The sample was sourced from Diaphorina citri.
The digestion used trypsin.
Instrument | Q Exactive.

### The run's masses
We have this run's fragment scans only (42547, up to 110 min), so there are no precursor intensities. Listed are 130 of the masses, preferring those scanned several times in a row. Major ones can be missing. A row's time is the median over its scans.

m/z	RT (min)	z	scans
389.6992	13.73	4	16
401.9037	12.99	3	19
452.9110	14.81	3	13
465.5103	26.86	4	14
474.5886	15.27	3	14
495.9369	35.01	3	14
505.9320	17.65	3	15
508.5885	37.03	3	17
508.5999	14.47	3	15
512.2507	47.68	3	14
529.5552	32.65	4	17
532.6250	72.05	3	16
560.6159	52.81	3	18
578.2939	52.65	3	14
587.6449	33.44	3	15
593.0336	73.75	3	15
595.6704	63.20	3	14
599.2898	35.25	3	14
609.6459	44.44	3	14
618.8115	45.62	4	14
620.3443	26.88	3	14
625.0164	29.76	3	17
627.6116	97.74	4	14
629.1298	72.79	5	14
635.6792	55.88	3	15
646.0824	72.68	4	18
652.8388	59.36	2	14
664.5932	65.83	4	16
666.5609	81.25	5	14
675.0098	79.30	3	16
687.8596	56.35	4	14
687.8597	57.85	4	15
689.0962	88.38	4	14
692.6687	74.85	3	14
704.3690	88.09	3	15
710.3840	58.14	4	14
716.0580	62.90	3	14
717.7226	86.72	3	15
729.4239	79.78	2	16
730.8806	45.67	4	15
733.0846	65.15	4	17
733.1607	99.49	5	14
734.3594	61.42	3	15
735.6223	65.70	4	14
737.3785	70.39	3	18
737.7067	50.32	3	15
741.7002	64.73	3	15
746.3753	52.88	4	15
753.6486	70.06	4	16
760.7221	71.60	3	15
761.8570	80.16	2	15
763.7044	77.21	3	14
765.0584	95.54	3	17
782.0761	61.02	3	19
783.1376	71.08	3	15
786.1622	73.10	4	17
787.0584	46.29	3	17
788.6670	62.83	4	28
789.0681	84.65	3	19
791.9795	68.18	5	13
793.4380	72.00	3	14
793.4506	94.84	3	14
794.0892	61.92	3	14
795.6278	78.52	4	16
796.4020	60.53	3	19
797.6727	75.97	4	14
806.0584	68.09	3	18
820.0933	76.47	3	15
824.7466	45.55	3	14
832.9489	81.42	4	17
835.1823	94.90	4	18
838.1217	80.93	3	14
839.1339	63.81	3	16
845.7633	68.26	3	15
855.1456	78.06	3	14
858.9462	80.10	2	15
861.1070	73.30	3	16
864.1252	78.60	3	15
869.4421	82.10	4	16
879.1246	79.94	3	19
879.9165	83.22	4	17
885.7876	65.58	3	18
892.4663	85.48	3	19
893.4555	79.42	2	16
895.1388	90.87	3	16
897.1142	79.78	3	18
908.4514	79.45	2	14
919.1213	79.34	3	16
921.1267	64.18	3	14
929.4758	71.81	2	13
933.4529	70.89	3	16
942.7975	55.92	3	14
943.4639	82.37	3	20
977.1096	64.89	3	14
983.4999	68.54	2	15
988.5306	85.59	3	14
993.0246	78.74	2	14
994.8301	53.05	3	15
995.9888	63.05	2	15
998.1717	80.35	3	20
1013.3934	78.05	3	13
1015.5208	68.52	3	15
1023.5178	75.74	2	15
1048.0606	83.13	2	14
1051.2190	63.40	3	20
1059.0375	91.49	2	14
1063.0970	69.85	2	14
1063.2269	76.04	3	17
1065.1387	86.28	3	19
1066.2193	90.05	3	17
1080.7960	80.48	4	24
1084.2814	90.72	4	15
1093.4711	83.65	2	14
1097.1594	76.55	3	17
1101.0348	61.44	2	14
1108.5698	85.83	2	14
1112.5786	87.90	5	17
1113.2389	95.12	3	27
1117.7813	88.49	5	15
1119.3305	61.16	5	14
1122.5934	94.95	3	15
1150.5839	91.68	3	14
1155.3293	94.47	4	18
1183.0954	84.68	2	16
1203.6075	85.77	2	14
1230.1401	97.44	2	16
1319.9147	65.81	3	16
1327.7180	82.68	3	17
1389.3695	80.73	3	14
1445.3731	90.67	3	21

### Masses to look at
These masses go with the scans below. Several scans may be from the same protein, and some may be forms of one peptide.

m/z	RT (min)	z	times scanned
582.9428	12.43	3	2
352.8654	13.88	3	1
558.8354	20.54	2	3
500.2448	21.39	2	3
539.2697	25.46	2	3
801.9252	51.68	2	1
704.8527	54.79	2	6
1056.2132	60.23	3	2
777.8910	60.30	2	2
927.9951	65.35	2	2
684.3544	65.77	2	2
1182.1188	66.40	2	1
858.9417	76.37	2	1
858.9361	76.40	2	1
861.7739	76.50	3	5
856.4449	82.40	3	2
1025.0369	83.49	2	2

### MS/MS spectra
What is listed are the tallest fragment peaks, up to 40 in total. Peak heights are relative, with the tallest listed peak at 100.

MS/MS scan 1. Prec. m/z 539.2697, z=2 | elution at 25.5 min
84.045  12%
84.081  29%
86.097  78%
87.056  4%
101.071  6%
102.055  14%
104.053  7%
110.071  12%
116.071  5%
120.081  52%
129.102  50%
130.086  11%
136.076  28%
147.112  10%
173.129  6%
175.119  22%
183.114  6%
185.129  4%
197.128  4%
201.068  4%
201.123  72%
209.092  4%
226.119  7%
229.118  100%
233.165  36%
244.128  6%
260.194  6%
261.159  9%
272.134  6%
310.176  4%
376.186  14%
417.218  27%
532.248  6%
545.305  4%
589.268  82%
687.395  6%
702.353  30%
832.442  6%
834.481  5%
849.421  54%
First choice: VEFIGDQNR
Certainty: almost certain, 99%
Source protein: Small ribosomal subunit protein eS28 (LOC103513573, A0A1S3D8G9)
Annotation:
mz,ion
84.045,immonium E-H2O
86.097,immonium L/I
87.056,immonium N
101.071,immonium Q
102.055,immonium E
120.081,immonium F
175.119,y1
201.123,a2
229.118,b2
233.165,int FI-CO
261.159,int FI
272.134,y2-NH3
376.186,b3
417.218,y3
532.248,y4
589.268,y5
702.353,y6
849.421,y7

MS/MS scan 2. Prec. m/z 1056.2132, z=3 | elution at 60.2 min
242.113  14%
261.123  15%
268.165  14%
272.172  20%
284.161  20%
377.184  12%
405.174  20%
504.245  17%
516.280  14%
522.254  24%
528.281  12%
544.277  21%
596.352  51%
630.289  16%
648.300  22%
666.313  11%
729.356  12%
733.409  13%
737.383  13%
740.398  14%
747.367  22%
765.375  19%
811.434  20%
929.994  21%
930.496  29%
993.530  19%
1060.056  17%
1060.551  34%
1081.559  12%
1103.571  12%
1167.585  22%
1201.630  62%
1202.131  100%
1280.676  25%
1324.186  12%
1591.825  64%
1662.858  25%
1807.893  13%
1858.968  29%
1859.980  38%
First choice: TASYVSGVPVSPYPVAPVDISSPYHPLNPR
Certainty: highly likely, 90%
Source protein: Uncharacterized protein LOC103520858 (LOC103520858, A0A1S3DLW1)
Annotation:
mz,ion
242.113,b3-H2O
261.123,int PY
268.165,int PVA
272.172,y2
284.161,int PVS
405.174,b4-H2O
504.245,b5-H2O
522.254,b5
528.281,int PYPVA
544.277,int PVSPY
596.352,y5
648.300,b7-H2O
666.313,b7
733.409,y6
737.383,a8
747.367,b8-H2O
765.375,b8
929.994,y17^2
930.496,y17^2 M+1
993.530,y8
1060.056,y19^2
1060.551,y19^2 M+1
1103.571,y20^2
1167.585,y10
1201.630,y22^2
1202.131,y22^2 M+1
1280.676,y11
1591.825,y14
1662.858,y15
1858.968,y17
1859.980,y17 M+1

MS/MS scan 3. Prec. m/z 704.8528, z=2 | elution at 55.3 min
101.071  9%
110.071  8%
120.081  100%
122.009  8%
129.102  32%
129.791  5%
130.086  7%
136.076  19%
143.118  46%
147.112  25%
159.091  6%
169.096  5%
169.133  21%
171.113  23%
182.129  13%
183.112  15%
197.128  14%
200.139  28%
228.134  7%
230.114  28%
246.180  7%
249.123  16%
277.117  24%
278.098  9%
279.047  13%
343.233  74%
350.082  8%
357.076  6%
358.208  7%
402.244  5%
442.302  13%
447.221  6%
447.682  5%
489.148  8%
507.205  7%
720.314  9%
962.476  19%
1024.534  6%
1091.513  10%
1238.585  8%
First choice: AVFEGSC[Methylthio]NLVPVK
Certainty: almost certain, 99%
Source protein: Pulmonary surfactant-associated protein B (LOC103523651, A0A3Q0JKI2)
Annotation:
mz,ion
120.081,immonium F
129.102,y1-H2O
130.086,y1-NH3
143.118,a2
147.112,y1
169.133,int VP-CO
171.113,b2
197.128,int VP
200.139,int NL-CO
228.134,int NL
246.180,y2
249.123,int FE-CO
277.117,int FE
343.233,y3
442.302,y4
447.221,b4
962.476,y9
1091.513,y10
1238.585,y11

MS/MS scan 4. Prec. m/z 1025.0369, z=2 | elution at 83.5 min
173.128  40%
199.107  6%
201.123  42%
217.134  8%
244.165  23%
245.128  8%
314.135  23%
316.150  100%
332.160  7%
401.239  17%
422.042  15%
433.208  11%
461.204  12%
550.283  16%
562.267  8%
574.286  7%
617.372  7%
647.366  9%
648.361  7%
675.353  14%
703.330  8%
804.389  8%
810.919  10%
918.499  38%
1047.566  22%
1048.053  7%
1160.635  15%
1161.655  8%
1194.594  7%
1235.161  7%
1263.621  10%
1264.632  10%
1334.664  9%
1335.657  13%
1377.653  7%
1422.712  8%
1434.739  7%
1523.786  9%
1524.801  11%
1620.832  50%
First choice: SIDIPTDFIEPFGPYLPK
Certainty: almost certain, 99%
Source protein: Uncharacterized protein LOC103520858 (LOC103520858, A0A1S3DLW1)
Annotation:
mz,ion
173.128,a2
199.107,int PT
201.123,b2
217.134,int PF-CO
244.165,y2
245.128,int PF
314.135,int PTD
316.150,b3
461.204,int PTDF
562.267,int PFGPY
574.286,int PTDFI
617.372,y5
675.353,int PFGPYL
703.330,int PTDFIE
810.919,y14^2
918.499,y8
1047.566,y9
1160.635,y10
1422.712,y12
1523.786,y13
1524.801,y13 M+1
1620.832,y14

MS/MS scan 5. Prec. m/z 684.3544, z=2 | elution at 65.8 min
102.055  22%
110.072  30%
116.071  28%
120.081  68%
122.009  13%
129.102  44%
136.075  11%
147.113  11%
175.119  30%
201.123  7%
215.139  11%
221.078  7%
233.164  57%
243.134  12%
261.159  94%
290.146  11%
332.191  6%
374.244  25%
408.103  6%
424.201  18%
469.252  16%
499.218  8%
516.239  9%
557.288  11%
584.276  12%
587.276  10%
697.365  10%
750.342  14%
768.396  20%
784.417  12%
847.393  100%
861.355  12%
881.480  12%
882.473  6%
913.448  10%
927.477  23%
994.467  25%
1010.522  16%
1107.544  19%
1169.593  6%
First choice: FLLFPYAPEDR
Certainty: almost certain, 99%
Source protein: Uncharacterized protein LOC103520858 (LOC103520858, A0A1S3DLW1)
Annotation:
mz,ion
102.055,immonium E
120.081,immonium F
136.075,immonium Y
175.119,y1
233.164,a2
261.159,b2
290.146,y2
374.244,b3
424.201,y7^2
499.218,y4-NH3
516.239,y4
587.276,y5
750.342,y6
847.393,y7
994.467,y8
1107.544,y9

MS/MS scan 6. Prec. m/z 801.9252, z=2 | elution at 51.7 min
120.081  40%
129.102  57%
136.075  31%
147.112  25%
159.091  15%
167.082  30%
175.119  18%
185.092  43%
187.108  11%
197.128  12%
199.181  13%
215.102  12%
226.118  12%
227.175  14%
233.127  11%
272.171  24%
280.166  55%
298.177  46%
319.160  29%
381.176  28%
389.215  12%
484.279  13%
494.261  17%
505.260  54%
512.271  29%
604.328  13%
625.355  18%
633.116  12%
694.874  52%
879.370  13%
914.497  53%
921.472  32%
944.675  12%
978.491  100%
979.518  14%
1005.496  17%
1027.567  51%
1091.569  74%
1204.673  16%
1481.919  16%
First choice: VDPSIIGGM[Oxidation]IVSVGDK
Certainty: almost certain, 99%
Source protein: Oligomycin sensitivity conferral protein (LOC103507387, A0A1S4E9B2)
Annotation:
mz,ion
129.102,y1-H2O
147.112,y1
167.082,int PS-H2O
185.092,int PS
187.108,a2
199.181,int II-CO
215.102,b2
227.175,int II
280.166,int PSI-H2O
298.177,int PSI
319.160,y3
381.176,b4-H2O
484.279,a5
494.261,b5-H2O
505.260,y5
512.271,b5
604.328,y6
625.355,b6
694.874,y14^2
914.497,y10-CH4SO
921.472,y9
978.491,y10
1091.569,y11

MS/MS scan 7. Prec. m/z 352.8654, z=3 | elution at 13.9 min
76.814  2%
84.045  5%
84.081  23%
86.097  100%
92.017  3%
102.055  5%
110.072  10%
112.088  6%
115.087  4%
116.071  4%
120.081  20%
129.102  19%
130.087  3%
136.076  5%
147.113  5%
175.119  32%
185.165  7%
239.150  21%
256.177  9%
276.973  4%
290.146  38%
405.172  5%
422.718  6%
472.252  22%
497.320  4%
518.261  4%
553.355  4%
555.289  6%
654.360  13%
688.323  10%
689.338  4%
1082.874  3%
First choice: IVRPSVDDR
Certainty: almost certain, 99%
Source protein: Uncharacterized protein LOC103520858 (LOC103520858, A0A1S3DLW1)
Annotation:
mz,ion
86.097,immonium L/I
112.088,immonium R-NH3
175.119,y1
185.165,a2
256.177,int VR
290.146,y2
405.172,y3
422.718,y7^2
472.252,y8^2
688.323,y6

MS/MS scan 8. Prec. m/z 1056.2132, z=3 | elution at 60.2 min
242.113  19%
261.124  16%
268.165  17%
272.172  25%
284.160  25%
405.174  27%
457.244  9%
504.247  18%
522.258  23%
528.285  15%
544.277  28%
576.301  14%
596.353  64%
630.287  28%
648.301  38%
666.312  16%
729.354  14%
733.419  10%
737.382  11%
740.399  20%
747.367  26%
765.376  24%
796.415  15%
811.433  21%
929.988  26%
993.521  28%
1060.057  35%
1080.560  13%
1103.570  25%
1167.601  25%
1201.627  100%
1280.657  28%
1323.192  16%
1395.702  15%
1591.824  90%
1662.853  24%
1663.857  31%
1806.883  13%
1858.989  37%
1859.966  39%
Same precursor as scan 2 and at about the same time. Recurring here: scan 2's y11, y14, y15, y17, y17^2, y19^2, y20^2 and y22^2.
First choice: TASYVSGVPVSPYPVAPVDISSPYHPLNPR
Certainty: almost certain, 99%
Source protein: Uncharacterized protein LOC103520858 (LOC103520858, A0A1S3DLW1)
Annotation:
mz,ion
242.113,b3-H2O
261.124,int PY
268.165,int PVA
272.172,y2
284.160,int PVS
405.174,b4-H2O
457.244,int PYPV
504.247,b5-H2O
522.258,b5
528.285,int PYPVA
544.277,int PVSPY
596.353,y5
648.301,b7-H2O
666.312,b7
733.419,y6
737.382,a8
747.367,b8-H2O
765.376,b8
796.415,y14^2
929.988,y17^2
993.521,y8
1060.057,y19^2
1080.560,y9
1103.570,y20^2
1167.601,y10
1201.627,y22^2
1280.657,y11
1323.192,y25^2
1395.702,y12
1591.824,y14
1662.853,y15
1663.857,y15 M+1
1858.989,y17

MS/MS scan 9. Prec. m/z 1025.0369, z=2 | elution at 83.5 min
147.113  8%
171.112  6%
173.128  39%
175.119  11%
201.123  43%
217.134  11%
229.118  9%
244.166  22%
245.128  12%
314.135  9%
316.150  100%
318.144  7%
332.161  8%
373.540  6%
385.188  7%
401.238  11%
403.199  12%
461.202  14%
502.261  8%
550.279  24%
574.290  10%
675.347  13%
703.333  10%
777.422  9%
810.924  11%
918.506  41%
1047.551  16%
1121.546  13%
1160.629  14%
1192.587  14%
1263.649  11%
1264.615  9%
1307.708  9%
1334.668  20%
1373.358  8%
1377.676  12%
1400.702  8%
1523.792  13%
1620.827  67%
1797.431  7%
The same precursor as scan 4 and at about the same time. Shared peaks include scan 4's b3, y2, y8, y9, y10, y13, y14 and y14^2.
First choice: SIDIPTDFIEPFGPYLPK
Certainty: almost certain, 99%
Source protein: Uncharacterized protein LOC103520858 (LOC103520858, A0A1S3DLW1)
Annotation:
mz,ion
147.113,y1
173.128,a2
201.123,b2
217.134,int PF-CO
229.118,int ID
244.166,y2
245.128,int PF
314.135,int PTD
316.150,b3
318.144,int GPY
461.202,int PTDF
574.290,int PTDFI
675.347,int PFGPYL
703.333,int PTDFIE
810.924,y14^2
918.506,y8
1047.551,y9
1160.629,y10
1307.708,y11
1523.792,y13
1620.827,y14

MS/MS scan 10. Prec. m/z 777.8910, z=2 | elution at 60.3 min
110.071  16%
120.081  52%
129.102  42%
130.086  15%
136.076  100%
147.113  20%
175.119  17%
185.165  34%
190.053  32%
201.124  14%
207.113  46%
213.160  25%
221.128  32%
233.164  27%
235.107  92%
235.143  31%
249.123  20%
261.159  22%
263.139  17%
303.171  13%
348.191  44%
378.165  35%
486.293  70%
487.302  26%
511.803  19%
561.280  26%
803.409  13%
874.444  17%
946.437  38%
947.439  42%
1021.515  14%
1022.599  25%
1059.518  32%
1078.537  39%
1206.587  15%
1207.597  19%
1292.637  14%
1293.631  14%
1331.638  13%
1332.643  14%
First choice: YVDVGFAELPGMTR
Certainty: highly likely, 90%
Source protein: Uncharacterized protein LOC103520858 (LOC103520858, A0A1S3DLW1)
Annotation:
mz,ion
120.081,immonium F
136.076,immonium Y
175.119,y1
235.143,a2
263.139,b2
378.165,b3
561.280,y5
803.409,y7
874.444,y8
1021.515,y9
1078.537,y10
1292.637,y12
1293.631,y12 M+1

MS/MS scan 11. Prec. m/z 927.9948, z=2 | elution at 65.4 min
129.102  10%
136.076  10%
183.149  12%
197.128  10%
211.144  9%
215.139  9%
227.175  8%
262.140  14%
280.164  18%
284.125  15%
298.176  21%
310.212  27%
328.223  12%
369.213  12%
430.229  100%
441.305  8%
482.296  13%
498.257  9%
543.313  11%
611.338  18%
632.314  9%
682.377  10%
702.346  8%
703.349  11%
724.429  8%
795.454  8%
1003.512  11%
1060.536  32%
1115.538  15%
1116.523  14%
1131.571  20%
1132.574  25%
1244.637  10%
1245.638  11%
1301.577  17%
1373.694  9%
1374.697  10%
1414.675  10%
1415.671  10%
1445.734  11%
First choice: LPSLAELAGPEYALPADK
Certainty: almost certain, 99%
Source protein: Pyrimidodiazepine synthase-like (LOC103519641, A0A3Q0JJD0)
Annotation:
mz,ion
129.102,y1-H2O
136.076,immonium Y
183.149,a2
211.144,b2
262.140,y2
280.164,b3-H2O
284.125,int GPE
298.176,b3
369.213,int PSLA
430.229,y4
482.296,b5
498.257,int PSLAE
543.313,y5
611.338,b6
724.429,b7
795.454,b8
1003.512,y9
1060.536,y10
1131.571,y11
1132.574,y11 M+1
1244.637,y12
1245.638,y12 M+1
1373.694,y13
1374.697,y13 M+1

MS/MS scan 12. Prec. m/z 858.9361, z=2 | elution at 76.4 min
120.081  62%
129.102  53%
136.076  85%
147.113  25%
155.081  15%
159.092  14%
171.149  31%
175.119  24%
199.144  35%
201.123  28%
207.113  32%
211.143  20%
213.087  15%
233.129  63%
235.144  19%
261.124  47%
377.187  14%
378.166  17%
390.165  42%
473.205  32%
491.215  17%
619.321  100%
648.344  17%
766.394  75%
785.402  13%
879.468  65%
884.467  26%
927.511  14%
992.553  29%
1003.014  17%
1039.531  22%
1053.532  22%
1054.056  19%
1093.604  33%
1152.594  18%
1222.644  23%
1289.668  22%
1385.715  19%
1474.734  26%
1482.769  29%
First choice: SFPYETLLFPYSPR
Certainty: almost certain, 99%
Source protein: Uncharacterized protein LOC103520858 (LOC103520858, A0A1S3DLW1)
Annotation:
mz,ion
120.081,immonium F
136.076,immonium Y
175.119,y1
207.113,a2
233.129,int PY-CO
261.124,int PY
390.165,int PYE
491.215,int PYET
619.321,y5
766.394,y6
879.468,y7
992.553,y8
1093.604,y9
1222.644,y10
1385.715,y11
1482.769,y12

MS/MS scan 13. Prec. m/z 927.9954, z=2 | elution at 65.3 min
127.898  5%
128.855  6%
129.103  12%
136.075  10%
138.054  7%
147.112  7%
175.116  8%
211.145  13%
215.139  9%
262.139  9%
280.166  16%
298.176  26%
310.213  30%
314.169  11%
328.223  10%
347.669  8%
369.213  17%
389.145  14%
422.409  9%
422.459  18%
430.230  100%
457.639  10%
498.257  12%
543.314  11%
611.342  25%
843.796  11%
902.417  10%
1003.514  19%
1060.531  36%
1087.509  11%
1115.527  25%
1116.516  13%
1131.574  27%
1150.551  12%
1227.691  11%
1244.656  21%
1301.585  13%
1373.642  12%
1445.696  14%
The same precursor as scan 11 and at about the same time. Shared peaks include that scan's b6, y2, y4, y5, y9, y10, y11 and y12.
First choice: LPSLAELAGPEYALPADK
Certainty: almost certain, 99%
Source protein: Pyrimidodiazepine synthase-like (LOC103519641, A0A3Q0JJD0)
Annotation:
mz,ion
129.103,y1-H2O
136.075,immonium Y
147.112,y1
211.145,b2
262.139,y2
280.166,b3-H2O
298.176,b3
314.169,int LAE
369.213,int PSLA
430.230,y4
498.257,int PSLAE
543.314,y5
611.342,b6
1003.514,y9
1060.531,y10
1131.574,y11
1244.656,y12

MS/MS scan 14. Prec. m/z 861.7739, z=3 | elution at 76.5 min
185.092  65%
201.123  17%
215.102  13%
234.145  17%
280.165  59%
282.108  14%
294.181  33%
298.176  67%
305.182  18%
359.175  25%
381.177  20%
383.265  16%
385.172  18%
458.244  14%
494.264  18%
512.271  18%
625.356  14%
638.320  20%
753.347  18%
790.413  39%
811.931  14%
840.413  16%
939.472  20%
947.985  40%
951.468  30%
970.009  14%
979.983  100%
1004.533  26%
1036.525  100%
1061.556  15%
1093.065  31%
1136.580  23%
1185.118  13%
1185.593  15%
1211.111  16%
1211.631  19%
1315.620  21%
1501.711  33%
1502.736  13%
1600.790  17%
Against scan 6, the neutral mass is about 980.46 Da heavier. The peaks in common include that scan's b2, b5 and b6. Moved by the same mass, divided by the ion's charge: scan 6's y14^2 to 1185.118 (y23^2 here).
First choice: VDPSIIGGMIVSVGDKYVDM[Oxidation]SVASK
Certainty: almost certain, 99%
Source protein: Oligomycin sensitivity conferral protein (LOC103507387, A0A1S4E9B2)
Annotation:
mz,ion
185.092,int PS
201.123,int SI
215.102,b2
234.145,y2
280.165,int PSI-H2O
298.176,int PSI
305.182,y3
359.175,int IGGM
381.177,b4-H2O
494.264,b5-H2O
512.271,b5
625.356,b6
638.320,y6
753.347,y7
790.413,y23^3
947.985,y19-CH4SO^2
951.468,y18^2
979.983,y19^2
1036.525,y20^2
1093.065,y21^2
1136.580,y22^2
1185.118,y23^2
1315.620,y12
1501.711,y14
1600.790,y15

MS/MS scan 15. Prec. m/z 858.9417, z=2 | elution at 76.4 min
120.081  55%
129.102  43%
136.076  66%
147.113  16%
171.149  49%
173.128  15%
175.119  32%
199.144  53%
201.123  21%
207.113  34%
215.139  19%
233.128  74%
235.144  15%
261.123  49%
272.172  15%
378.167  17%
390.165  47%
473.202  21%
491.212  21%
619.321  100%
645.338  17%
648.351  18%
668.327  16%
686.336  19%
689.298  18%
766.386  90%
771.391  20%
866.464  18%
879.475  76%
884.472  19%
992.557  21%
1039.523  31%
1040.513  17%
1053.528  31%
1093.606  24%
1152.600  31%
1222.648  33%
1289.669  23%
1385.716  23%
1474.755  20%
Same precursor as scan 12 and at about the same time. Shared peaks include scan 12's y1, y5, y6, y7, y8, y9, y10 and y11.
First choice: SFPYETLLFPYSPR
Certainty: highly likely, 90%
Source protein: Uncharacterized protein LOC103520858 (LOC103520858, A0A1S3DLW1)
Annotation:
mz,ion
120.081,immonium F
136.076,immonium Y
175.119,y1
207.113,a2
215.139,int TL
233.128,int PY-CO
261.123,int PY
272.172,y2
390.165,int PYE
491.212,int PYET
619.321,y5
766.386,y6
879.475,y7
992.557,y8
1093.606,y9
1222.648,y10
1385.716,y11

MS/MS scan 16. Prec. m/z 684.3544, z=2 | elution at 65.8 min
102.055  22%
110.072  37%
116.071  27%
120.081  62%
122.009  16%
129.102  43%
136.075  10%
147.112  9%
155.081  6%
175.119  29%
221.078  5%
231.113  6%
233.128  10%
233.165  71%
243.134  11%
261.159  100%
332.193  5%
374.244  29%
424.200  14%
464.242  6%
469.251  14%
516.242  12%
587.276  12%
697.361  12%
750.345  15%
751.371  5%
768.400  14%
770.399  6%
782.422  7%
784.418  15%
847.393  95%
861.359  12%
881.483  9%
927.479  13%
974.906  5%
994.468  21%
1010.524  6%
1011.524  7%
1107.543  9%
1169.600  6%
Same precursor as scan 5 and at about the same time. Shared peaks include scan 5's y1, y4, y5, y6, y7, y7^2, y8 and y9.
First choice: FLLFPYAPEDR
Certainty: almost certain, 99%
Source protein: Uncharacterized protein LOC103520858 (LOC103520858, A0A1S3DLW1)
Annotation:
mz,ion
102.055,immonium E
120.081,immonium F
136.075,immonium Y
175.119,y1
233.165,a2
261.159,b2
374.244,b3
424.200,y7^2
516.242,y4
587.276,y5
750.345,y6
847.393,y7
994.468,y8
1107.543,y9

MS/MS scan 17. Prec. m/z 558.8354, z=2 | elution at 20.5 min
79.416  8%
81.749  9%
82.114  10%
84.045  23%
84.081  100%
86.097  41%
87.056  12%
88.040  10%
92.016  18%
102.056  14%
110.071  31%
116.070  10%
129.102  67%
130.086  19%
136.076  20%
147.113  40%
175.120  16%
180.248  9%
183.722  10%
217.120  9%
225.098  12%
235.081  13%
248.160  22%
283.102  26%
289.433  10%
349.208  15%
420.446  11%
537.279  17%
First choice: KGENILLTTK
Certainty: highly likely, 90%
Source protein: Oligomycin sensitivity conferral protein (LOC103507387, A0A1S4E9B2)
Annotation:
mz,ion
84.045,immonium E-H2O
84.081,immonium K-NH3
86.097,immonium L/I
87.056,immonium N
102.056,immonium E
129.102,y1-H2O
130.086,y1-NH3
147.113,y1
248.160,y2
349.208,y3

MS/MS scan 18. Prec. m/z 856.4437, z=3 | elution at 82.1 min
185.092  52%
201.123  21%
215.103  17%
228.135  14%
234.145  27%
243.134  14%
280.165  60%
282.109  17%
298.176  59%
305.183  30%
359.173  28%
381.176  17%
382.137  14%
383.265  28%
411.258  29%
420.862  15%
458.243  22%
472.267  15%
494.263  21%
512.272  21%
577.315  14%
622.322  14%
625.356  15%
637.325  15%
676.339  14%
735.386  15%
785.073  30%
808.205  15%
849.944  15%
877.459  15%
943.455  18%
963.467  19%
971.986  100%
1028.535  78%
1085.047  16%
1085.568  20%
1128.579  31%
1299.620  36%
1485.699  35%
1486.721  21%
Against scan 14, the neutral mass is about 15.99 Da lighter. The peaks in common include that scan's b2, b5, b6, y2 and y3. Moved by the same mass, divided by the ion's charge: that scan's y6 to 622.322, y12 to 1299.620, y19^2 to 971.986, y20^2 to 1028.535, y22^2 to 1128.579.
First choice: VDPSIIGGMIVSVGDKYVDMSVASK
Certainty: highly likely, 90%
Source protein: Oligomycin sensitivity conferral protein (LOC103507387, A0A1S4E9B2)
Annotation:
mz,ion
185.092,int PS
201.123,int SI
215.103,b2
228.135,int IGG
234.145,y2
280.165,int PSI-H2O
298.176,int PSI
305.183,y3
359.173,int IGGM
381.176,b4-H2O
411.258,int PSII
494.263,b5-H2O
512.272,b5
622.322,y6
625.356,b6
785.073,y23^3
963.467,y19-NH3^2
971.986,y19^2
1028.535,y20^2
1128.579,y22^2
1299.620,y12

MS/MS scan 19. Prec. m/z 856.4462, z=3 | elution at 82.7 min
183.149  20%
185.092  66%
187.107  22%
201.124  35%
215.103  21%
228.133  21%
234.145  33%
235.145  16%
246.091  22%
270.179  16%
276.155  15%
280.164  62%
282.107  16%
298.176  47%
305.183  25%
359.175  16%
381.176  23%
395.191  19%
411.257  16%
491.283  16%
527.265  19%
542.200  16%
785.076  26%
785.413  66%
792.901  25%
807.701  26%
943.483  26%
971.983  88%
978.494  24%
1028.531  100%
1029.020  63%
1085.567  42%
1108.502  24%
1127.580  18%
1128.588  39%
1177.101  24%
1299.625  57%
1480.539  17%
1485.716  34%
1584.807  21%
Same precursor as scan 18. Recurring here: scan 18's b2, y2, y3, y12, y19^2, y20^2, y22^2 and y23^3.
First choice: VDPSIIGGMIVSVGDKYVDMSVASK
Certainty: almost certain, 99%
Source protein: Oligomycin sensitivity conferral protein (LOC103507387, A0A1S4E9B2)
Annotation:
mz,ion
185.092,int PS
187.107,a2
201.124,int SI
215.103,b2
228.133,int IGG
234.145,y2
246.091,int GGM
280.164,int PSI-H2O
298.176,int PSI
305.183,y3
359.175,int IGGM
381.176,b4-H2O
491.283,y5
785.076,y23^3
785.413,y23^3 M+1
792.901,y15^2
943.483,y18^2
971.983,y19^2
1028.531,y20^2
1127.580,y10
1128.588,y22^2
1177.101,y23^2
1299.625,y12
1485.716,y14
1584.807,y15

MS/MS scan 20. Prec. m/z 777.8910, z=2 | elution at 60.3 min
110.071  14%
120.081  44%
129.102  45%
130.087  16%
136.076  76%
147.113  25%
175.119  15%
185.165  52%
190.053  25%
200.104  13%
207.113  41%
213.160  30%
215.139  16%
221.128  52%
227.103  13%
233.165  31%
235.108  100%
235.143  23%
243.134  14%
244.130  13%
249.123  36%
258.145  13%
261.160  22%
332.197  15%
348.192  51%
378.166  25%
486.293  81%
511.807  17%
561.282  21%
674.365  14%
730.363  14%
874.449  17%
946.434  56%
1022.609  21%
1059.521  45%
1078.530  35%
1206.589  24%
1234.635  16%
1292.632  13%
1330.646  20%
The same precursor as scan 10 and at about the same time. The peaks in common include that scan's b3, y1, y5, y8, y10 and y12.
First choice: YVDVGFAELPGMTR
Certainty: highly likely, 90%
Source protein: Uncharacterized protein LOC103520858 (LOC103520858, A0A1S3DLW1)
Annotation:
mz,ion
120.081,immonium F
136.076,immonium Y
175.119,y1
235.143,a2
378.166,b3
561.282,y5
674.365,y6
874.449,y8
1078.530,y10
1292.632,y12
Probable co-eluting peptide: YALFLSEEDPLEK (2+, m/z 777.39): y1 147.113, b2 235.108, b3 348.192, y4 486.293, y6 730.363, y8 946.434, y9 1059.521, y10 1206.589

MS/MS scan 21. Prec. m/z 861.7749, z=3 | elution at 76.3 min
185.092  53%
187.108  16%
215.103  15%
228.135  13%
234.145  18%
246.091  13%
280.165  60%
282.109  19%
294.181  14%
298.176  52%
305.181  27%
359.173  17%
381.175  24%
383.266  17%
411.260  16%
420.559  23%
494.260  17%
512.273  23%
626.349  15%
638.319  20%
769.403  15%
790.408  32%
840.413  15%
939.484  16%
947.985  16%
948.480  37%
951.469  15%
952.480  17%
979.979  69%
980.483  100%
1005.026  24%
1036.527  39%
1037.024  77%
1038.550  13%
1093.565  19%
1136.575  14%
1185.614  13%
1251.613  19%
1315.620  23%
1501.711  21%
The same precursor as scan 14 and at about the same time. Shared peaks include scan 14's y6, y12, y14, y18^2, y19^2, y20^2, y22^2 and y23^3.
First choice: VDPSIIGGMIVSVGDKYVDM[Oxidation]SVASK
Certainty: highly likely, 90%
Source protein: Oligomycin sensitivity conferral protein (LOC103507387, A0A1S4E9B2)
Annotation:
mz,ion
187.108,a2
215.103,b2
228.135,int IGG
234.145,y2
246.091,int GGM
280.165,int PSI-H2O
298.176,int PSI
305.181,y3
359.173,int IGGM
381.175,b4-H2O
411.260,int PSII
494.260,b5-H2O
512.273,b5
638.319,y6
790.408,y23^3
947.985,y19-CH4SO^2
951.469,y18^2
979.979,y19^2
980.483,y19^2 M+1
1036.527,y20^2
1037.024,y20^2 M+1
1136.575,y22^2
1315.620,y12
1501.711,y14

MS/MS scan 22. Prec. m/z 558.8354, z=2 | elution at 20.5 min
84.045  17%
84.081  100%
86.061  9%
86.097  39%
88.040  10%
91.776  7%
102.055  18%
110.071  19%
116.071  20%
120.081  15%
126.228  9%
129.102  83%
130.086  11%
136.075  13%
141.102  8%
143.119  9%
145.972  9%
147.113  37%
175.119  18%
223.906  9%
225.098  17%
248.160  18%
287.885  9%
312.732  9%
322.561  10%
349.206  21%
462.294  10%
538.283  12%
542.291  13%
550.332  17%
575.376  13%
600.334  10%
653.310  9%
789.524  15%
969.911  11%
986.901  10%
Same precursor as scan 17 and at about the same time. The peaks in common include scan 17's y1, y2 and y3.
First choice: KGENILLTTK
Certainty: almost certain, 99%
Source protein: Oligomycin sensitivity conferral protein (LOC103507387, A0A1S4E9B2)
Annotation:
mz,ion
84.045,immonium E-H2O
84.081,immonium K-NH3
86.097,immonium L/I
102.055,immonium E
129.102,y1-H2O
130.086,y1-NH3
147.113,y1
248.160,y2
349.206,y3
462.294,y4
542.291,b5
575.376,y5

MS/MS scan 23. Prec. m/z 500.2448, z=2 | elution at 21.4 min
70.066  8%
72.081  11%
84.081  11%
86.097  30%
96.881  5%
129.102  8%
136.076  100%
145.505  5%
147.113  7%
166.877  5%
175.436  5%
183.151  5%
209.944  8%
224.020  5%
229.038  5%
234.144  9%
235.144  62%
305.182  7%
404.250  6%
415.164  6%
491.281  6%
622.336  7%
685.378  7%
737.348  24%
Against scan 19, the neutral mass is about 1567.84 Da lighter. Shared peaks include scan 19's y2, y3 and y5.
First choice: YVDMSVASK
Certainty: almost certain, 99%
Source protein: Oligomycin sensitivity conferral protein (LOC103507387, A0A1S4E9B2)
Annotation:
mz,ion
72.081,immonium V
84.081,immonium K-NH3
129.102,y1-H2O
136.076,immonium Y
147.113,y1
234.144,y2
235.144,a2
305.182,y3
404.250,y4
491.281,y5
737.348,y7

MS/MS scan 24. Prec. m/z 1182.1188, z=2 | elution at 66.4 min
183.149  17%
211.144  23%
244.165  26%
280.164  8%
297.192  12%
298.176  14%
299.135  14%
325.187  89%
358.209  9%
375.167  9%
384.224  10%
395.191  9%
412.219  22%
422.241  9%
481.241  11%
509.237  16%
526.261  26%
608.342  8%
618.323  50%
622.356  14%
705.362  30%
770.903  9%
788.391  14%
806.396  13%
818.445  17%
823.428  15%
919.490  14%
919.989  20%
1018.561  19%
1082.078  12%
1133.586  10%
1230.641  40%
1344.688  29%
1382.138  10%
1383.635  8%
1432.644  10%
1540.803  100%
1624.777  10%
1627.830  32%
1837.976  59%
First choice: NSPLNPLSPVNPDSILSPYNPK
Certainty: almost certain, 99%
Source protein: Uncharacterized protein LOC103520858 (LOC103520858, A0A1S3DLW1)
Annotation:
mz,ion
183.149,int PL-CO
211.144,int PL
244.165,y2
280.164,int SPL-H2O
298.176,int SPL
299.135,b3
325.187,int PLN
358.209,y3
375.167,int PYN
384.224,a4
395.191,b4-NH3
412.219,b4
422.241,int PLNP
509.237,b5-NH3
526.261,b5
608.342,int PLSPVN
618.323,y5
622.356,int PLNPLS
705.362,y6
770.903,y14^2
806.396,b8-NH3
818.445,y7
823.428,b8
919.490,y17^2
919.989,y17^2 M+1
1018.561,y9
1133.586,b11
1230.641,b12
1344.688,y12
1540.803,y14
1627.830,y15
1837.976,y17

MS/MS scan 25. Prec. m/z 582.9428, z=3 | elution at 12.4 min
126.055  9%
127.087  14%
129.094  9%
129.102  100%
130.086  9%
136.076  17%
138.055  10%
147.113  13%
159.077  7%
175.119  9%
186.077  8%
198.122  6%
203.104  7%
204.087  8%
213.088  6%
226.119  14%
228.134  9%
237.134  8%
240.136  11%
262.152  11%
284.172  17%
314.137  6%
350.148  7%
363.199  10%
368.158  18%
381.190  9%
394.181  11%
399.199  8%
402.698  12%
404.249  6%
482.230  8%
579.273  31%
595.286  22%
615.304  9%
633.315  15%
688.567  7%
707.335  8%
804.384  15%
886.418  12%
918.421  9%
First choice: no confident match

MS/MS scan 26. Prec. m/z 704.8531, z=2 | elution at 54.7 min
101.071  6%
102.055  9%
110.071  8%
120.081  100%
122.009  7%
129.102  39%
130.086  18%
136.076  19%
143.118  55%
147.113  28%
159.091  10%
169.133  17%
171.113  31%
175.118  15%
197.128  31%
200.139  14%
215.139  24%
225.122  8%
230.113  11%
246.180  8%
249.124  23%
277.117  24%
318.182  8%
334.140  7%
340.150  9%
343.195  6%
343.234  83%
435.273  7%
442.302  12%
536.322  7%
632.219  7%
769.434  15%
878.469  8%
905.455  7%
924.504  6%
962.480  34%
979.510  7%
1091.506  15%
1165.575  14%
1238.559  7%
Same precursor as scan 3. The peaks in common include that scan's b2, y1, y2, y3, y4 and y9.
First choice: AVFEGSC[Methylthio]NLVPVK
Certainty: almost certain, 99%
Source protein: Pulmonary surfactant-associated protein B (LOC103523651, A0A3Q0JKI2)
Annotation:
mz,ion
102.055,immonium E
120.081,immonium F
129.102,y1-H2O
130.086,y1-NH3
143.118,a2
147.113,y1
169.133,int VP-CO
171.113,b2
197.128,int VP
246.180,y2
249.124,int FE-CO
277.117,int FE
318.182,b3
334.140,int FEG
343.234,y3
442.302,y4
905.455,y8
962.480,y9

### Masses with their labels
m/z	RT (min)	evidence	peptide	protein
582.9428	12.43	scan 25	unassigned	-
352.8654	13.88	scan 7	IVRPSVDDR	Uncharacterized protein LOC103520858 (A0A1S3DLW1)
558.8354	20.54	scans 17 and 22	KGENILLTTK	Oligomycin sensitivity conferral protein (A0A1S4E9B2)
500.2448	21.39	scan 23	YVDMSVASK	Oligomycin sensitivity conferral protein (A0A1S4E9B2)
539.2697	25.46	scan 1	VEFIGDQNR	Small ribosomal subunit protein eS28 (A0A1S3D8G9)
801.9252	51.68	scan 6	VDPSIIGGM[Oxidation]IVSVGDK	Oligomycin sensitivity conferral protein (A0A1S4E9B2)
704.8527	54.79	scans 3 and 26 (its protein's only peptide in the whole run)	AVFEGSC[Methylthio]NLVPVK	Pulmonary surfactant-associated protein B (A0A3Q0JKI2) (rests on one peptide)
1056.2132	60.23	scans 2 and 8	TASYVSGVPVSPYPVAPVDISSPYHPLNPR	Uncharacterized protein LOC103520858 (A0A1S3DLW1)
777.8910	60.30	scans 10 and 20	YVDVGFAELPGMTR	Uncharacterized protein LOC103520858 (A0A1S3DLW1)
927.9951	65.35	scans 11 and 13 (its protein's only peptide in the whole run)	LPSLAELAGPEYALPADK	Pyrimidodiazepine synthase-like (A0A3Q0JJD0) (rests on one peptide)
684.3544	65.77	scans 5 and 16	FLLFPYAPEDR	Uncharacterized protein LOC103520858 (A0A1S3DLW1)
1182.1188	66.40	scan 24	NSPLNPLSPVNPDSILSPYNPK	Uncharacterized protein LOC103520858 (A0A1S3DLW1)
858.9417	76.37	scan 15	SFPYETLLFPYSPR	Uncharacterized protein LOC103520858 (A0A1S3DLW1)
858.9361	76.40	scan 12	SFPYETLLFPYSPR	Uncharacterized protein LOC103520858 (A0A1S3DLW1)
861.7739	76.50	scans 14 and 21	VDPSIIGGMIVSVGDKYVDM[Oxidation]SVASK	Oligomycin sensitivity conferral protein (A0A1S4E9B2)
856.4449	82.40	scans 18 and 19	VDPSIIGGMIVSVGDKYVDMSVASK	Oligomycin sensitivity conferral protein (A0A1S4E9B2)
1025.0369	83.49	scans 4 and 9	SIDIPTDFIEPFGPYLPK	Uncharacterized protein LOC103520858 (A0A1S3DLW1)

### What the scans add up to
- Scans 2, 4, 5, 7, 8, 9, 10, 12, 15, 16, 20 and 24: 7 peptides of Uncharacterized protein LOC103520858 (LOC103520858, A0A1S3DLW1). These scans cover residues 50-71, 277-306, 1632-1649, 2269-2279, 2320-2328, 2800-2813 and 3429-3442 of its 3813 residues.
- Scans 6, 14, 17, 18, 19, 21, 22 and 23: 4 peptides of Oligomycin sensitivity conferral protein (LOC103507387, A0A1S4E9B2). These scans cover residues 161-195 of its 207 residues.